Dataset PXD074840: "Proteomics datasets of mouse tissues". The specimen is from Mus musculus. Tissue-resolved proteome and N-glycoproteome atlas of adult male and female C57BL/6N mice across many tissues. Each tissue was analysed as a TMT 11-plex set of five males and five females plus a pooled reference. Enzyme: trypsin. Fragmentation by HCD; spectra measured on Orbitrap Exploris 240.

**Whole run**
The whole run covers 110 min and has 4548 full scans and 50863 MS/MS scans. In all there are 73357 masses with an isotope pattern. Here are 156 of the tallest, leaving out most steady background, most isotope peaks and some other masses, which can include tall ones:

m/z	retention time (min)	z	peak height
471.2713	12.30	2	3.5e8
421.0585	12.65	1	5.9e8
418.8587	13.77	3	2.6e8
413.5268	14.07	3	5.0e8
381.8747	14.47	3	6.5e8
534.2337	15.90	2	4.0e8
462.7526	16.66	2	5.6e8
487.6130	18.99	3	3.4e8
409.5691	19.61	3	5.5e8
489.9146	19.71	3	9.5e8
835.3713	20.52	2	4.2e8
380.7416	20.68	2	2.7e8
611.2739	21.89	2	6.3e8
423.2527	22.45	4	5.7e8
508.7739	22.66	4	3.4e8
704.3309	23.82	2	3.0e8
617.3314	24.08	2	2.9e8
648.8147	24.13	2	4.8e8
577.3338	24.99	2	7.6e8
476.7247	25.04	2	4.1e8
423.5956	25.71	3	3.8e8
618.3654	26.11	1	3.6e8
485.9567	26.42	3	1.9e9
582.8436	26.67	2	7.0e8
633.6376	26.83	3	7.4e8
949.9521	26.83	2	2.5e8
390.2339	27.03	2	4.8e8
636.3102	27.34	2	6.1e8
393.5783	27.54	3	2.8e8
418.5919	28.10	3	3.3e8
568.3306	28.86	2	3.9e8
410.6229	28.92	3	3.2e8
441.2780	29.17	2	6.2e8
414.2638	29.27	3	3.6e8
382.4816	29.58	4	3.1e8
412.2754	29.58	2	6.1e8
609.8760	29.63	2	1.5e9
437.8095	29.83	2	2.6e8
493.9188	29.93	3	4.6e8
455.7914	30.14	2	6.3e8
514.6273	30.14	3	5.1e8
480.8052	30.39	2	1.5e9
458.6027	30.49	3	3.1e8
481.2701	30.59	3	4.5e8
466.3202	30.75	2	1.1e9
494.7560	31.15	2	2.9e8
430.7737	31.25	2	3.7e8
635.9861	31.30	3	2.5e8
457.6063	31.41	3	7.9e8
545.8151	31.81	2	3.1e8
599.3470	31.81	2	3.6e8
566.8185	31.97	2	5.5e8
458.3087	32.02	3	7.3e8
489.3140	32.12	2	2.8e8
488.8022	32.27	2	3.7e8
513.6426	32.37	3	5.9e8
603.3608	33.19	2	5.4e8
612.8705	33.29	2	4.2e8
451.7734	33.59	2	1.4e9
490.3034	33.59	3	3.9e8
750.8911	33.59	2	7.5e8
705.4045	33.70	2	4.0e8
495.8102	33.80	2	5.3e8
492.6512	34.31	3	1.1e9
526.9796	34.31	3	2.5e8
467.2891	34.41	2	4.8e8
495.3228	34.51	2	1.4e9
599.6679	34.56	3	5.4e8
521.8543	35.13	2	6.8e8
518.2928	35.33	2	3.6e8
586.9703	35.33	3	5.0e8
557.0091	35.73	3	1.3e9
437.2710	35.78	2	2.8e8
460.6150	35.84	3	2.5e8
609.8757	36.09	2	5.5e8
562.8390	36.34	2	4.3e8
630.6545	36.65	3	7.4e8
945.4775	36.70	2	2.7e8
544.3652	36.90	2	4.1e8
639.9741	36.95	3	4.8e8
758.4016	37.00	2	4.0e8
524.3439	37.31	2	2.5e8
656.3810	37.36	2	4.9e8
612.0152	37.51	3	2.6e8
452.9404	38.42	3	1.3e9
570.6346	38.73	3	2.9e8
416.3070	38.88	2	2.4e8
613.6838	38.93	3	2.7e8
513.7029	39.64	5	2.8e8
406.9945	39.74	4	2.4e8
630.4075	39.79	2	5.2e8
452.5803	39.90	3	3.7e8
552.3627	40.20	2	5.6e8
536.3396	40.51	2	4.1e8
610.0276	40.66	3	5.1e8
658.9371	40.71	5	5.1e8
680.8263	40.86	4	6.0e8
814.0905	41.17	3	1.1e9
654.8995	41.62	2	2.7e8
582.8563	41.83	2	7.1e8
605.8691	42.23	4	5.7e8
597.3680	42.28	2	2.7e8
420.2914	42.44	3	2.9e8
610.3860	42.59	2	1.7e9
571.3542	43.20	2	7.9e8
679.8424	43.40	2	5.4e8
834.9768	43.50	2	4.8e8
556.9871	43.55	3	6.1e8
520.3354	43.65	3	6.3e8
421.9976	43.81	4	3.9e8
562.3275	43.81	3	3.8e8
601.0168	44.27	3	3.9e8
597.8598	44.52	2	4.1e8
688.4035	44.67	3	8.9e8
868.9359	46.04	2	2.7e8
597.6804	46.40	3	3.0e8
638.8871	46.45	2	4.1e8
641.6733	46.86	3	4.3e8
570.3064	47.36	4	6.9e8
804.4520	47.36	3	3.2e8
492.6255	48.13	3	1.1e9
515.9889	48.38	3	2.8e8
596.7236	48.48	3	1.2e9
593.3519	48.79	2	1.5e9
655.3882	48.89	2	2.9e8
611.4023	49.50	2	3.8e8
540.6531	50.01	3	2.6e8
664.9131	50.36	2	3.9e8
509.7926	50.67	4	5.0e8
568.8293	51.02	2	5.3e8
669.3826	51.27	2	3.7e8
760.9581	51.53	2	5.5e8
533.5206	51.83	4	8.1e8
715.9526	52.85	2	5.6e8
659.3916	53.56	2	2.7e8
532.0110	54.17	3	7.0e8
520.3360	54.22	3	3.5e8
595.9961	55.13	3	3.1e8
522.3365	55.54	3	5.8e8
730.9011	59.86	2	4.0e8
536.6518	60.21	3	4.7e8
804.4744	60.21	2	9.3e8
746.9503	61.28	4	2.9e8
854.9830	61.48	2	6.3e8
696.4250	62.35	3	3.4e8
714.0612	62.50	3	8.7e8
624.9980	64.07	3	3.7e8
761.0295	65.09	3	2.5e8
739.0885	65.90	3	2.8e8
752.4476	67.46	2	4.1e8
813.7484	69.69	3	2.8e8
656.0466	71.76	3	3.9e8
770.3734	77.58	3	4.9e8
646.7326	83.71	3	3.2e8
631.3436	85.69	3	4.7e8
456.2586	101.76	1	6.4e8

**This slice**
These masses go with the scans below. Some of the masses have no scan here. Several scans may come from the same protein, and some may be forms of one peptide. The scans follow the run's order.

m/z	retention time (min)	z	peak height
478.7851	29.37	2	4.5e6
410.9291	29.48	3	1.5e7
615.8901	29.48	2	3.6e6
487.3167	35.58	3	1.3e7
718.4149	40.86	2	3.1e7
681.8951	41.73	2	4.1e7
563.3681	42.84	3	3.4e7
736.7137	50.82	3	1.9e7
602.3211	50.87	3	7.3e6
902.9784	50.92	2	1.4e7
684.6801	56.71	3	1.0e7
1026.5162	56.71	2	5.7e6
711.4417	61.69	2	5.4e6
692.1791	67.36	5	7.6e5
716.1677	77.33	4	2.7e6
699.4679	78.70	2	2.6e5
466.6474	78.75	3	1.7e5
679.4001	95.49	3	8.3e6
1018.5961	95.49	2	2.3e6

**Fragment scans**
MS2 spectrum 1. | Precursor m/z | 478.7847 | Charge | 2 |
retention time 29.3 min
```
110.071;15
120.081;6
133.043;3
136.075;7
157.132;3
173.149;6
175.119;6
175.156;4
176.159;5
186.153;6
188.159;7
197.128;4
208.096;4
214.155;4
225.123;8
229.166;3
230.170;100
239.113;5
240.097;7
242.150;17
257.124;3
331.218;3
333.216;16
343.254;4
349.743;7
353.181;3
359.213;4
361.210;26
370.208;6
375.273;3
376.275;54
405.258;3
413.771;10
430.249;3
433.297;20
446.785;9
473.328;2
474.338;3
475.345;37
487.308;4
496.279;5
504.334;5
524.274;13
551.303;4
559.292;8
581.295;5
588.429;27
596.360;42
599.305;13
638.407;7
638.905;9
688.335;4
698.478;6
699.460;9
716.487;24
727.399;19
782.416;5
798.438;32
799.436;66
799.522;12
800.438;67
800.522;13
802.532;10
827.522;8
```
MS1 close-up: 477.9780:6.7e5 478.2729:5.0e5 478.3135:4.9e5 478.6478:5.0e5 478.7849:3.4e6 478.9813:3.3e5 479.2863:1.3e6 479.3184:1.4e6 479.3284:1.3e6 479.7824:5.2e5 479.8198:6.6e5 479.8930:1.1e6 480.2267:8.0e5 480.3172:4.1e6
Labelled peaks: none
Assignment: no peptide assigned

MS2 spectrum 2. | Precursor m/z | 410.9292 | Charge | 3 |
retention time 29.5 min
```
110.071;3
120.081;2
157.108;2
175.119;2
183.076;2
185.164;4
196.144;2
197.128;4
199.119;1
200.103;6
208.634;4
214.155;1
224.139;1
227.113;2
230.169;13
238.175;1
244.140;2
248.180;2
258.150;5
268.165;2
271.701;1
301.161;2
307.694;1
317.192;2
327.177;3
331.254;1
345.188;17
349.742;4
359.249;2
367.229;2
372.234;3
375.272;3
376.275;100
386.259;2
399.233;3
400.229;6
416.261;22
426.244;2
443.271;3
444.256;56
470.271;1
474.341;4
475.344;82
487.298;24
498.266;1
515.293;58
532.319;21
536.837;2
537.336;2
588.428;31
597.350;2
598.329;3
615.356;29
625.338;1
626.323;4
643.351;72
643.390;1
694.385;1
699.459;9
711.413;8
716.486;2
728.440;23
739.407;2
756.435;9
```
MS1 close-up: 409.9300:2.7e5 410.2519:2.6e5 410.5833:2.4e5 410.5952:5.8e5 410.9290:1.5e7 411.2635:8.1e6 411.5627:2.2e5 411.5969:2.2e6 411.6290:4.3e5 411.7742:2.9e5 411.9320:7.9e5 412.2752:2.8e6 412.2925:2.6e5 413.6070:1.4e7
Labelled peaks:
y1+ +K(tmt): 376.28
y2+ +V: 475.34
y2++: 238.18
y3+ +L: 588.43
y4+ +Q: 716.49
b2+ +RS: 244.14
b3+ +T: 345.19
b4+ +V: 444.26
b5+ +A: 515.29
b5++: 258.15
b6+ +Q: 643.35
b7+ +L: 756.44
y1-NH3+: 359.25
y4-NH3+: 699.46
b2-NH3+: 227.11
b3-H2O+: 327.18
b4-H2O+: 426.24
b5-NH3+: 498.27
b6-H2O+: 625.34
b6-NH3+: 626.32
b7-NH3+: 739.41
a3+: 317.19
a4+: 416.26
a5+: 487.30
a6+: 615.36
a7+: 728.44
internal AQ: 200.10
whole tag: 230.17
Assignment: RSTVAQLVK(tmt) (0.99)
From: ATP synthase F(1) complex subunit alpha, mitochondrial (Atp5f1a, Q03265)

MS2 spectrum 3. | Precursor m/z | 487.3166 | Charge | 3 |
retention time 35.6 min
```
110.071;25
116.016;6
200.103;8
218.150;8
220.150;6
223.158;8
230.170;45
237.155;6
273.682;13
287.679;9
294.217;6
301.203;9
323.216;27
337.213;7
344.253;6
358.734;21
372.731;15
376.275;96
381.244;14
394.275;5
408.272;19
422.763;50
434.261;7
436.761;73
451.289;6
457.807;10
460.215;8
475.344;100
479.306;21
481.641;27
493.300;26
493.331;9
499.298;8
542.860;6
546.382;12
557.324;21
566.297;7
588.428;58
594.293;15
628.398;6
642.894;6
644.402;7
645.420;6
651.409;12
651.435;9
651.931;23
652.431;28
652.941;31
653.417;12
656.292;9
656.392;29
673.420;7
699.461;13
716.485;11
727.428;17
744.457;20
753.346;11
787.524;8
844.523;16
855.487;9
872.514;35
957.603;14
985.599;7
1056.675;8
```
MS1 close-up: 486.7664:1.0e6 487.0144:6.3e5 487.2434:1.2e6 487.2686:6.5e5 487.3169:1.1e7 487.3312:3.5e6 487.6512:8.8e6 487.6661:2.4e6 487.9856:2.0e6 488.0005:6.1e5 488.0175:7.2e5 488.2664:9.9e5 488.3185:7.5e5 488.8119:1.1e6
Against scan 2, this peptide measures about 229.16 Da heavier. The peaks in common include scan 2's y1+, y2+, y3+ and y4+. Moved by the same mass, divided by the ion's charge: that scan's b4+ to 673.42, b5+ to 744.46, b5++ to 372.73, b6+ to 872.51, b7+ to 985.60.
Labelled peaks:
y1+ +K(tmt): 376.28
y2+ +V: 475.34
y3+ +L: 588.43
y4+ +Q: 716.49
y5+ +A: 787.52
b2++ +(tmt)-RS: 237.16
b3++ +T: 287.68
b4+ +V: 673.42
b4++: 337.21
b5+ +A: 744.46
b5++: 372.73
b6+ +Q: 872.51
b6++: 436.76
b7+ +L: 985.60
b7++: 493.30
y4-NH3+: 699.46
b3-NH3+: 557.32
b4-NH3+: 656.39
b5-NH3+: 727.43
b6-NH3+: 855.49
a4+: 645.42
a6+: 844.52
a7+: 957.60
precursor-NH3+++: 481.64
internal AQ: 200.10
whole tag: 230.17
Assignment: (tmt)-RSTVAQLVK(tmt) (0.99)
From: ATP synthase F(1) complex subunit alpha, mitochondrial (Atp5f1a, Q03265)

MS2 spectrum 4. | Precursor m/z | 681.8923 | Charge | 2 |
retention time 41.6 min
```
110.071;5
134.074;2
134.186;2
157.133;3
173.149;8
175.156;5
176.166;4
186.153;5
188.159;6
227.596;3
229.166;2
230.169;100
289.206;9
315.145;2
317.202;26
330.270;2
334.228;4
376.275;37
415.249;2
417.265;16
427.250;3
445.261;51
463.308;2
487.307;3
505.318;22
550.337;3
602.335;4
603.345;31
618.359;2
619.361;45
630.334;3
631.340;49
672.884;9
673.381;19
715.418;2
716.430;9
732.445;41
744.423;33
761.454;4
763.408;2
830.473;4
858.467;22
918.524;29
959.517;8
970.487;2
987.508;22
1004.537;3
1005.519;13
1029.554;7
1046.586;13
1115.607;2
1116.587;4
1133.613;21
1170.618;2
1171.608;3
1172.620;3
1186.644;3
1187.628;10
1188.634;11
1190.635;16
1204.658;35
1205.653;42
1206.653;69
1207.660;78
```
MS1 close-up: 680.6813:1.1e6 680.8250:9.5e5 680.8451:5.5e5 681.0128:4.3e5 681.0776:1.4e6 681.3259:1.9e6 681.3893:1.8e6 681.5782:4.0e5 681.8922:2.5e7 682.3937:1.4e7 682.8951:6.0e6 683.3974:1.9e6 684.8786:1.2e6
Labelled peaks:
y1+ +K(tmt): 376.28
y2+ +E: 505.32
y3+ +N: 619.36
y4+ +L: 732.45
y5+ +W: 918.52
y6+ +Q: 1046.59
b1+ +(tmt)-S: 317.20
b2+ +Q: 445.26
b3+ +W: 631.34
b4+ +L: 744.42
b5+ +N: 858.47
b6+ +E: 987.51
y2-H2O+: 487.31
y3-NH3+: 602.34
y4-NH3+: 715.42
y6-NH3+: 1029.55
b2-H2O+: 427.25
b6-NH3+: 970.49
a1+: 289.21
a2+: 417.27
a3+: 603.35
a4+: 716.43
a5+: 830.47
a6+: 959.52
precursor-H2O++: 672.88
precursor-NH3++: 673.38
internal QW: 315.15
whole tag: 230.17
Assignment: (tmt)-SQWLNEK(tmt) (0.99)
From: Glutathione S-transferase Mu 1 (Gstm1, P10649) (or a close relative)

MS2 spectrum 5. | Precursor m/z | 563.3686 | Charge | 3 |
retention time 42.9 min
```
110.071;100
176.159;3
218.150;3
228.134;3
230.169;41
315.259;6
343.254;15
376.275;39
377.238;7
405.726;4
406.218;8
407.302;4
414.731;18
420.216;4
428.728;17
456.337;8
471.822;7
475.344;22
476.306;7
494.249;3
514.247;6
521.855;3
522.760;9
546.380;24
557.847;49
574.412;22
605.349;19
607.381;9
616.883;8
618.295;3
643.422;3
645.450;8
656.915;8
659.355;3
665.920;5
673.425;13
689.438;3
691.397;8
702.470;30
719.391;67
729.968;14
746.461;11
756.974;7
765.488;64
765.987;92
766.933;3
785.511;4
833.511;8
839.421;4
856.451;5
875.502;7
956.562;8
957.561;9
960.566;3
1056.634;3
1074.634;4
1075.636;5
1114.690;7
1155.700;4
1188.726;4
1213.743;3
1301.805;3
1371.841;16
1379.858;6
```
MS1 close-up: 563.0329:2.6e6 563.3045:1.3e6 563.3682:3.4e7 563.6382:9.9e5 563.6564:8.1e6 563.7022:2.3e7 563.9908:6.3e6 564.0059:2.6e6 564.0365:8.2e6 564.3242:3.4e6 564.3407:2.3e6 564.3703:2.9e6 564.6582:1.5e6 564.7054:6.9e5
Labelled peaks:
y1+ +K(tmt): 376.28
y2+ +V: 475.34
y3+ +V: 574.41
y4+ +D: 689.44
y5+ +G: 746.46
y6+ +E: 875.50
y7++ +K(tmt): 616.88
y8++ +I: 673.43
b1+ +(tmt)-L: 343.25
b2+ +I: 456.34
b3++ +K(tmt): 407.30
b4++ +E: 471.82
b6+ +GD: 1114.69
b6++: 557.85
b7+ +V: 1213.74
b7++: 607.38
b8++ +V: 656.92
a1+: 315.26
internal K(tmt)EGD: 659.36
whole tag: 230.17
Assignment: (tmt)-LIK(tmt)EGDVVK(tmt) (0.99)
From: ATP synthase F(1) complex subunit alpha, mitochondrial (Atp5f1a, Q03265)
Likely also present: (tmt)-FVENHMGVAVK(tmt), 3+, precursor 563.66. Ions: b2+ 476.31, y3+ 546.38, b3+ 605.35, y4+ 645.45, y5+ 702.47, b4+ 719.39, y6+ 833.51, b5+ 856.45

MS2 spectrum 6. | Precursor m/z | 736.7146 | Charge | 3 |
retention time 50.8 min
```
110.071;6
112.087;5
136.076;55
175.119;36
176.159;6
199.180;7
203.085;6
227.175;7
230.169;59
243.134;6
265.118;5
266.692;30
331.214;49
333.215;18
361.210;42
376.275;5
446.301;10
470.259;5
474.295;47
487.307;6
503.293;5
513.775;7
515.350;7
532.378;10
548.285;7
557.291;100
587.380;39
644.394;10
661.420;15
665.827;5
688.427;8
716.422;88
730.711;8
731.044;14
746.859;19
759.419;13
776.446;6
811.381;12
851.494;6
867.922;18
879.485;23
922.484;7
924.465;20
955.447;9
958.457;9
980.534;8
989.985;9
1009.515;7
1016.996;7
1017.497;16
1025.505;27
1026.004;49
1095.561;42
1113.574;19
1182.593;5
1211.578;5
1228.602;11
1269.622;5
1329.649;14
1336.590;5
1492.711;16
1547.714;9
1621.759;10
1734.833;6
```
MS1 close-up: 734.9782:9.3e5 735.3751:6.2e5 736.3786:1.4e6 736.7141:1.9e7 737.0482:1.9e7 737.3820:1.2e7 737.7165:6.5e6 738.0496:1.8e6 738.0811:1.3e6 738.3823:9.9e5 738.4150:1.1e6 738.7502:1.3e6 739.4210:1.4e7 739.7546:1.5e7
Labelled peaks:
y1+ +R: 175.12
y2+ +K(tmt): 532.38
y2++: 266.69
y3+ +E: 661.42
y3++: 331.21
y4+ +D: 776.45
y5++ +Y: 470.26
y6++ +S: 513.78
y7+ +S: 1113.57
y7++: 557.29
y8+ +D: 1228.60
y9+ +T: 1329.65
y10+ +Y: 1492.71
y10++: 746.86
y11+ +E: 1621.76
y11++: 811.38
y12+ +L: 1734.83
y12++: 867.92
y13++ +L: 924.47
b1+ +(tmt)-M: 361.21
b2+ +L: 474.30
b3+ +L: 587.38
b4+ +E: 716.42
b5+ +Y: 879.49
b6+ +T: 980.53
b7+ +D: 1095.56
b8+ +S: 1182.59
b9+ +S: 1269.62
b11+ +YD: 1547.71
y2-NH3+: 515.35
y3-NH3+: 644.39
y4-NH3+: 759.42
y5-NH3+: 922.48
y6-NH3+: 1009.52
y7-H2O++: 548.29
y8-NH3+: 1211.58
a1+: 333.22
a2+: 446.30
a4+: 688.43
a5+: 851.49
precursor-H2O+++: 730.71
precursor-NH3+++: 731.04
internal LL-CO: 199.18
internal LL: 227.18
internal LE: 243.13
internal YT: 265.12
internal EK(tmt): 487.31
Imm-R-NH3: 112.09
Imm-Y: 136.08
whole tag: 230.17
Assignment: (tmt)-MLLEYTDSSYDEK(tmt)R (0.99)
From: Glutathione S-transferase Mu 1 (Gstm1, P10649)

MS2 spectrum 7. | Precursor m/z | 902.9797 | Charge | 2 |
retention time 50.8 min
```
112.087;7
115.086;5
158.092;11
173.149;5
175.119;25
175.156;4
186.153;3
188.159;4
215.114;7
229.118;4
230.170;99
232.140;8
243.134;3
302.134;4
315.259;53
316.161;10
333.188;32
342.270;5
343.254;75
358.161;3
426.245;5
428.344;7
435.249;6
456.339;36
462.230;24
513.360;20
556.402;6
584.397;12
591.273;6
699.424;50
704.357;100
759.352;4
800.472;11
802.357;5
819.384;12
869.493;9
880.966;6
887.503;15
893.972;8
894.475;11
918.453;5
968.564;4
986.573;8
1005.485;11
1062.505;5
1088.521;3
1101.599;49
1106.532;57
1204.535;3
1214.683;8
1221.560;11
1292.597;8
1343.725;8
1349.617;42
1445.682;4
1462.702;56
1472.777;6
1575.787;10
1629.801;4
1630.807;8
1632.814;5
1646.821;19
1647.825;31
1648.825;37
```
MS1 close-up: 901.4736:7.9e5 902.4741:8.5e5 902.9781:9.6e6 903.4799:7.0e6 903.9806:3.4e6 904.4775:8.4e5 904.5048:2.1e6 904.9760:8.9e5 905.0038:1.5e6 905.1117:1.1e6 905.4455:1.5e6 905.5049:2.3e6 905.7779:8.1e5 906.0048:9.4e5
Labelled peaks:
y1+ +R: 175.12
y2+ +G: 232.14
y3+ +T: 333.19
y4+ +E: 462.23
y5+ +E: 591.27
y6+ +L: 704.36
y7+ +D: 819.38
y8+ +V: 918.45
y9+ +S: 1005.49
y10+ +T: 1106.53
y11+ +D: 1221.56
y12+ +A: 1292.60
y13+ +G: 1349.62
y14+ +L: 1462.70
b1+ +(tmt)-I: 343.25
b2+ +L: 456.34
b3+ +G: 513.36
b4+ +A: 584.40
b5+ +D: 699.42
b6+ +T: 800.47
b7+ +S: 887.50
b8+ +V: 986.57
b9+ +D: 1101.60
b10+ +L: 1214.68
b11+ +E: 1343.73
b12+ +E: 1472.78
y1-NH3+: 158.09
y2-NH3+: 215.11
y3-NH3+: 316.16
y7-NH3+: 802.36
y10-H2O+: 1088.52
y11-NH3+: 1204.54
y14-NH3+: 1445.68
b7-H2O+: 869.49
b8-H2O+: 968.56
a1+: 315.26
a2+: 428.34
a4+: 556.40
precursor-H2O++: 893.97
internal DL: 229.12
internal LE: 243.13
internal SVD: 302.13
internal DLE: 358.16
Imm-R-NH3: 112.09
whole tag: 230.17
precursor-H2O++ 13C: 894.48
Assignment: (tmt)-ILGADTSVDLEETGR (0.99)
From: ATP synthase F(1) complex subunit alpha, mitochondrial (Atp5f1a, Q03265)

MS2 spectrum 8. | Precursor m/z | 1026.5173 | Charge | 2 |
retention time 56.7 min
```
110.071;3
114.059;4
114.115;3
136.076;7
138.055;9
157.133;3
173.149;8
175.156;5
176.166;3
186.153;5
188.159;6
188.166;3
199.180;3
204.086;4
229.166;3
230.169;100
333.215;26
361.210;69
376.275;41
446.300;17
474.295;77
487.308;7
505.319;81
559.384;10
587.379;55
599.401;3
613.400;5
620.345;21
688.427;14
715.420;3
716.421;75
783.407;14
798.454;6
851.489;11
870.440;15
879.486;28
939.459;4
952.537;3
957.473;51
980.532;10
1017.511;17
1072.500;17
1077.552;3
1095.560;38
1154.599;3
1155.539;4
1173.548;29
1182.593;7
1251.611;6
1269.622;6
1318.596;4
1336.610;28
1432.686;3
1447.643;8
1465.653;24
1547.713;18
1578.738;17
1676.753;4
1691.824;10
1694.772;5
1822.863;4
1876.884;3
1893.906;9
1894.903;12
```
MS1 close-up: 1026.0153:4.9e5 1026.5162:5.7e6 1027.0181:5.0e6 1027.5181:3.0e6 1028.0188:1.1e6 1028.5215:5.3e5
Relative to scan 6, this peptide measures about 156.10 Da lighter. Recurring here: that scan's b3+, b4+, b5+, b6+, b7+, b8+, b9+ and b11+. Shifted by that mass: scan 6's y2+ to 376.28 (y1+ here), y3+ to 505.32 (y2+ here), y4+ to 620.35 (y3+ here), y7+ to 957.47 (y6+ here), y8+ to 1072.50 (y7+ here).
Labelled peaks:
y1+ +K(tmt): 376.28
y2+ +E: 505.32
y3+ +D: 620.35
y4+ +Y: 783.41
y5+ +S: 870.44
y6+ +S: 957.47
y7+ +D: 1072.50
y8+ +T: 1173.55
y9+ +Y: 1336.61
y10+ +E: 1465.65
y11+ +L: 1578.74
y12+ +L: 1691.82
b1+ +(tmt)-M: 361.21
b2+ +L: 474.30
b3+ +L: 587.38
b4+ +E: 716.42
b5+ +Y: 879.49
b6+ +T: 980.53
b7+ +D: 1095.56
b8+ +S: 1182.59
b9+ +S: 1269.62
b10+ +Y: 1432.69
b11+ +D: 1547.71
b12+ +E: 1676.75
y2-H2O+: 487.31
y6-H2O+: 939.46
y8-H2O+: 1155.54
y9-H2O+: 1318.60
y10-H2O+: 1447.64
b7-H2O+: 1077.55
b9-H2O+: 1251.61
a1+: 333.22
a2+: 446.30
a3+: 559.38
a4+: 688.43
a5+: 851.49
a6+: 952.54
a8+: 1154.60
precursor-H2O++: 1017.51
Imm-Y: 136.08
whole tag: 230.17
Assignment: (tmt)-MLLEYTDSSYDEK(tmt) (0.99)
From: Glutathione S-transferase Mu 1 (Gstm1, P10649)

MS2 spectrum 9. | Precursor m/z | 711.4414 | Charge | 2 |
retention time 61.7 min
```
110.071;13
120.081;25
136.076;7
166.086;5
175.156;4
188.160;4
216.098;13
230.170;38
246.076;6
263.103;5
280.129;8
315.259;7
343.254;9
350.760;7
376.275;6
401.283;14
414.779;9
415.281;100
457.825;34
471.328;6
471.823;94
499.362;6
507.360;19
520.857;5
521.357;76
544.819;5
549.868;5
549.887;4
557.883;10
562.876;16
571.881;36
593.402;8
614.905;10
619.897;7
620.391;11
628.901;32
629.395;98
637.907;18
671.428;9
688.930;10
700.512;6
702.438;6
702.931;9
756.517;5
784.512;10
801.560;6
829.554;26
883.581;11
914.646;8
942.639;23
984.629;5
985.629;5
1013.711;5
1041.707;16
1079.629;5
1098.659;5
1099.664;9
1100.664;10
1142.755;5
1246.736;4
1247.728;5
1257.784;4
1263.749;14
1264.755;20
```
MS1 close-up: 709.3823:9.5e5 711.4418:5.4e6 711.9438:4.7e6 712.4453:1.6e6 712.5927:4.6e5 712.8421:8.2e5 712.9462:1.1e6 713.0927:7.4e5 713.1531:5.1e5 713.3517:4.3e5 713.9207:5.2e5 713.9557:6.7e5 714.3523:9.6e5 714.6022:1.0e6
Labelled peaks:
y1+ +F: 166.09
y2+ +N: 280.13
y7+: 1079.63
b1+ +(tmt)-L: 343.25
b2+ +K(tmt): 700.51
b3+ +E: 829.55
b4+ +I: 942.64
b4++: 471.82
b5+ +V: 1041.71
b5++: 521.36
b6+ +T: 1142.76
b6++: 571.88
b7++ +N: 628.90
y2-NH3+: 263.10
b6-H2O++: 562.88
b7-H2O++: 619.90
b7-NH3++: 620.39
a1+: 315.26
a3+: 801.56
a4+: 914.65
a5+: 1013.71
precursor-H2O++: 702.44
precursor-NH3++: 702.93
internal TN: 216.10
Imm-F: 120.08
whole tag: 230.17
Assignment: (tmt)-LK(tmt)EIVTNF (0.99)
From: ATP synthase F(1) complex subunit alpha, mitochondrial (Atp5f1a, Q03265)

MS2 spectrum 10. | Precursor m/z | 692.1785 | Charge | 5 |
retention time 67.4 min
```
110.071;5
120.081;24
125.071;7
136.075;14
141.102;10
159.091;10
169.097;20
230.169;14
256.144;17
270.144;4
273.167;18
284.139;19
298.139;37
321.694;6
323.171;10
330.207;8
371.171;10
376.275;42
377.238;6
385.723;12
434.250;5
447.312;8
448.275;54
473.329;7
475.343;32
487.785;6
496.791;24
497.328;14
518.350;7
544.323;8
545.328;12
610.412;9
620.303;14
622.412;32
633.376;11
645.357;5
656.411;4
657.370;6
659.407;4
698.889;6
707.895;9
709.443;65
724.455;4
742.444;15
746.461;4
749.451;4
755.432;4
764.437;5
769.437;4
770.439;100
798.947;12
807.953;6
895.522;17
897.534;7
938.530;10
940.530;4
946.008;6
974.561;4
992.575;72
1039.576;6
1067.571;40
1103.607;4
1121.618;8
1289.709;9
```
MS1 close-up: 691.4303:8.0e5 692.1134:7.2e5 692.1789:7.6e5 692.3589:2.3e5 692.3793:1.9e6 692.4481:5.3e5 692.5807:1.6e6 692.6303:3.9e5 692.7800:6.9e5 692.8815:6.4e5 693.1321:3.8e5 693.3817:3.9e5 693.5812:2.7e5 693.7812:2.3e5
Labelled peaks:
y1+ +K(tmt): 376.28
y2+ +V: 475.34
y6+: 897.53
y8++ +GK(tmt): 656.41
y9++ +W: 749.45
b3+ +(tmt)-GPL: 497.33
b4+ +I: 610.41
b5+ +N: 724.46
b7+ +SE: 940.53
Imm-H: 110.07
Imm-F: 120.08
Imm-Y: 136.08
Imm-W: 159.09
whole tag: 230.17
Assignment: (tmt)-GPLINSEFYTGWLDHWGK(tmt)PHSTVK(tmt) (0.90)
From: Beta-galactosidase (Glb1, P23780)

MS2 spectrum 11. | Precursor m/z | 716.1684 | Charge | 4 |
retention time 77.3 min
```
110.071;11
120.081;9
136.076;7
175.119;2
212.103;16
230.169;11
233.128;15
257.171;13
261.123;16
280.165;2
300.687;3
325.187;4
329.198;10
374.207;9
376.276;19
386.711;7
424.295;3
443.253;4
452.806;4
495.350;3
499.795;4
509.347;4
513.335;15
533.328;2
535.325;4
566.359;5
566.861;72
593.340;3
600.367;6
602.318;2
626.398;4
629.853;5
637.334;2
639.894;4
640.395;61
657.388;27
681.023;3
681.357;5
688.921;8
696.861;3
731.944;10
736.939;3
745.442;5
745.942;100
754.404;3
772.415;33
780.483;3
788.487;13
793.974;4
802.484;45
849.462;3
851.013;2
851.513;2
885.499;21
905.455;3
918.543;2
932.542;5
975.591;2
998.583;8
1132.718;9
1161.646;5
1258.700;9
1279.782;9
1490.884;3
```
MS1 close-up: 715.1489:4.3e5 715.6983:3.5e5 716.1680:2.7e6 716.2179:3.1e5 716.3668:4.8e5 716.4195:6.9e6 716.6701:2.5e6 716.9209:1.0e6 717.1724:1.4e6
Labelled peaks:
y1+ +K(tmt): 376.28
y2+ +H: 513.34
y2++: 257.17
y3+ +S: 600.37
y3++: 300.69
y4+ +G: 657.39
y4++: 329.20
y5+ +D: 772.42
y5++: 386.71
y6+ +I: 885.50
y6++: 443.25
y7+ +L: 998.58
y7++: 499.80
y8+ +Y: 1161.65
y9+ +P: 1258.70
y9++: 629.85
b3++ +(tmt)-FK(tmt)L: 424.30
b4++ +G: 452.81
b5++ +L: 509.35
b6+ +D: 1132.72
b6++: 566.86
b7+ +F: 1279.78
b7++: 640.40
b8++ +P: 688.92
b9+ +N: 1490.88
b9++: 745.94
b10++ +L: 802.48
b11++ +P: 851.01
b12++ +Y: 932.54
y5-H2O+: 754.40
b9-H2O++: 736.94
b10-NH3++: 793.97
internal PN: 212.10
internal PY-CO: 233.13
internal PY: 261.12
internal PNL: 325.19
internal LPY: 374.21
internal PYLID: 602.32
Imm-H: 110.07
Imm-F: 120.08
Imm-Y: 136.08
whole tag: 230.17
b11++ 13C: 851.51
Assignment: (tmt)-FK(tmt)LGLDFPNLPYLIDGSHK(tmt) (0.99)
From: Glutathione S-transferase Mu 1 (Gstm1, P10649) (or a close relative)

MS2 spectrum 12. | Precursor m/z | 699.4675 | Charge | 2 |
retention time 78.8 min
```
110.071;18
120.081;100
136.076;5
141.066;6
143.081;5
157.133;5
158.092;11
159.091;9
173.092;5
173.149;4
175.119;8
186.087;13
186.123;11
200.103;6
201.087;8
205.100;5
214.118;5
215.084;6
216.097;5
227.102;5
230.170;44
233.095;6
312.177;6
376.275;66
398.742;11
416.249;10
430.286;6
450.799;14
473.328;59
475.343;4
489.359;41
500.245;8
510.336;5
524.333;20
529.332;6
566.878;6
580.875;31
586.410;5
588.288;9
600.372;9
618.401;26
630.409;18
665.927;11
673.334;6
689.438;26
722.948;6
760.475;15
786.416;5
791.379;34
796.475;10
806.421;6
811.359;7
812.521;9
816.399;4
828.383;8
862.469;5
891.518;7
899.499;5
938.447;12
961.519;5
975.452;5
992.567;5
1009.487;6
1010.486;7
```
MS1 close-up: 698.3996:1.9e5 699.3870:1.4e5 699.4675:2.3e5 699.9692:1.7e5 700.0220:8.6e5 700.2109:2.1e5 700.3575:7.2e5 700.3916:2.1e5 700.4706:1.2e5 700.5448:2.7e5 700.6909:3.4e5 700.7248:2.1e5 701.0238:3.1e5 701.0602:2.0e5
Labelled peaks:
y1+ +K(tmt): 376.28
y2+ +P: 473.33
y3+ +L: 586.41
b1+ +(tmt)-W: 416.25
b2+ +L: 529.33
b3+ +A: 600.37
b5+ +VL: 812.52
Imm-W: 159.09
whole tag: 230.17
Assignment: (tmt)-WLAVLLPK(tmt) (0.99)
From: Beta-galactosidase (Glb1, P23780)

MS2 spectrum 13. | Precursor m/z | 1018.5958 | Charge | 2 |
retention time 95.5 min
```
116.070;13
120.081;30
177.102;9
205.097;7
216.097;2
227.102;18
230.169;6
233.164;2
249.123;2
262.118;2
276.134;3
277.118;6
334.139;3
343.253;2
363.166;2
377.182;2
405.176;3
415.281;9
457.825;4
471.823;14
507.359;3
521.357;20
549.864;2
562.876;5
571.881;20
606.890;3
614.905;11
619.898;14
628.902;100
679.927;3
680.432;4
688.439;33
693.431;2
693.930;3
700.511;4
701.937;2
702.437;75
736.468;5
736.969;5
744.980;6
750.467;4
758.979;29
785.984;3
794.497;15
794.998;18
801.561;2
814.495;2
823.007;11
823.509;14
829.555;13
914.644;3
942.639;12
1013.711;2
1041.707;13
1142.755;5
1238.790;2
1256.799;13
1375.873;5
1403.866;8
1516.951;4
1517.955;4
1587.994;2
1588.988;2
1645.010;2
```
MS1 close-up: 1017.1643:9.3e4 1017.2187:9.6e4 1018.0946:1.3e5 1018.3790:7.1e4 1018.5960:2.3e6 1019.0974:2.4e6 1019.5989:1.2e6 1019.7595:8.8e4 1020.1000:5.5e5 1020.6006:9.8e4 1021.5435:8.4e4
Against scan 9, this peptide measures about 614.31 Da heavier. Shared peaks include that scan's b1+, b2+, b3+, b4+, b5+, b6+ and b7++.
Labelled peaks:
y1+ +P: 116.07
b1+ +(tmt)-L: 343.25
b2+ +K(tmt): 700.51
b3+ +E: 829.56
b4+ +I: 942.64
b5+ +V: 1041.71
b6+ +T: 1142.76
b7+ +N: 1256.80
b7++: 628.90
b8+ +F: 1403.87
b8++: 702.44
b9+ +L: 1516.95
b9++: 758.98
b10+ +A: 1587.99
b10++: 794.50
b11+ +G: 1645.01
b11++: 823.01
y2-H2O+: 227.10
b7-H2O+: 1238.79
b7-H2O++: 619.90
b8-H2O++: 693.43
b8-NH3++: 693.93
b9-NH3++: 750.47
b10-NH3++: 785.98
b11-NH3++: 814.50
a3+: 801.56
a4+: 914.64
a5+: 1013.71
a8+: 1375.87
internal GF-CO: 177.10
internal GF: 205.10
internal TN: 216.10
internal FE-CO: 249.12
internal NF: 262.12
internal AGF: 276.13
internal FE: 277.12
internal GFE: 334.14
internal TNF: 363.17
internal AGFE: 405.18
Imm-F: 120.08
whole tag: 230.17
b10++ 13C: 795.00
b11++ 13C: 823.51
b9+ 13C: 1517.96
b10+ 13C: 1588.99
Assignment: (tmt)-LK(tmt)EIVTNFLAGFEP (0.99)
From: ATP synthase F(1) complex subunit alpha, mitochondrial (Atp5f1a, Q03265)

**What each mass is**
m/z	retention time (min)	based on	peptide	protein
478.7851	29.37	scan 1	unknown	-
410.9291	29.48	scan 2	RSTVAQLVK(tmt)	Atp5f1a
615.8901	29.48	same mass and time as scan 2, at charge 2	RSTVAQLVK(tmt)	Atp5f1a
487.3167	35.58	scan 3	(tmt)-RSTVAQLVK(tmt)	Atp5f1a
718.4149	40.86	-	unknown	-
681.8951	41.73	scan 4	(tmt)-SQWLNEK(tmt)	Gstm1 (or a close relative)
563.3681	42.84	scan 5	(tmt)-LIK(tmt)EGDVVK(tmt)	Atp5f1a
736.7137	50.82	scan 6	(tmt)-MLLEYTDSSYDEK(tmt)R	Gstm1
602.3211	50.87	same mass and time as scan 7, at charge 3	(tmt)-ILGADTSVDLEETGR	Atp5f1a
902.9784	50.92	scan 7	(tmt)-ILGADTSVDLEETGR	Atp5f1a
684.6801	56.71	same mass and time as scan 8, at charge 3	(tmt)-MLLEYTDSSYDEK(tmt)	Gstm1
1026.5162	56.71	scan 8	(tmt)-MLLEYTDSSYDEK(tmt)	Gstm1
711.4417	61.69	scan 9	(tmt)-LK(tmt)EIVTNF	Atp5f1a
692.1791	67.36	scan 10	(tmt)-GPLINSEFYTGWLDHWGK(tmt)PHSTVK(tmt)	Glb1
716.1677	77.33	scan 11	(tmt)-FK(tmt)LGLDFPNLPYLIDGSHK(tmt)	Gstm1 (or a close relative)
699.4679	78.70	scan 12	(tmt)-WLAVLLPK(tmt)	Glb1
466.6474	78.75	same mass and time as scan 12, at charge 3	(tmt)-WLAVLLPK(tmt)	Glb1
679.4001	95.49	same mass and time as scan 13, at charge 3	(tmt)-LK(tmt)EIVTNFLAGFEP	Atp5f1a
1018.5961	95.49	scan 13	(tmt)-LK(tmt)EIVTNFLAGFEP	Atp5f1a

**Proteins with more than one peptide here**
- Scans 2, 3, 5, 7, 9 and 13: 5 peptides of ATP synthase F(1) complex subunit alpha, mitochondrial (Atp5f1a, Q03265). These scans cover residues 59-73, 124-132, 253-261 and 540-553 of its 553 residues.
- Scans 4, 6, 8 and 11: 4 peptides of Glutathione S-transferase Mu 1 (Gstm1, P10649). These scans cover residues 19-32 and 44-69 of its 218 residues. 2 of the peptides could also come from a close relative.
- Scans 10 and 12: 2 peptides of Beta-galactosidase (Glb1, P23780). These scans cover residues 162-169 and 263-286 of its 647 residues.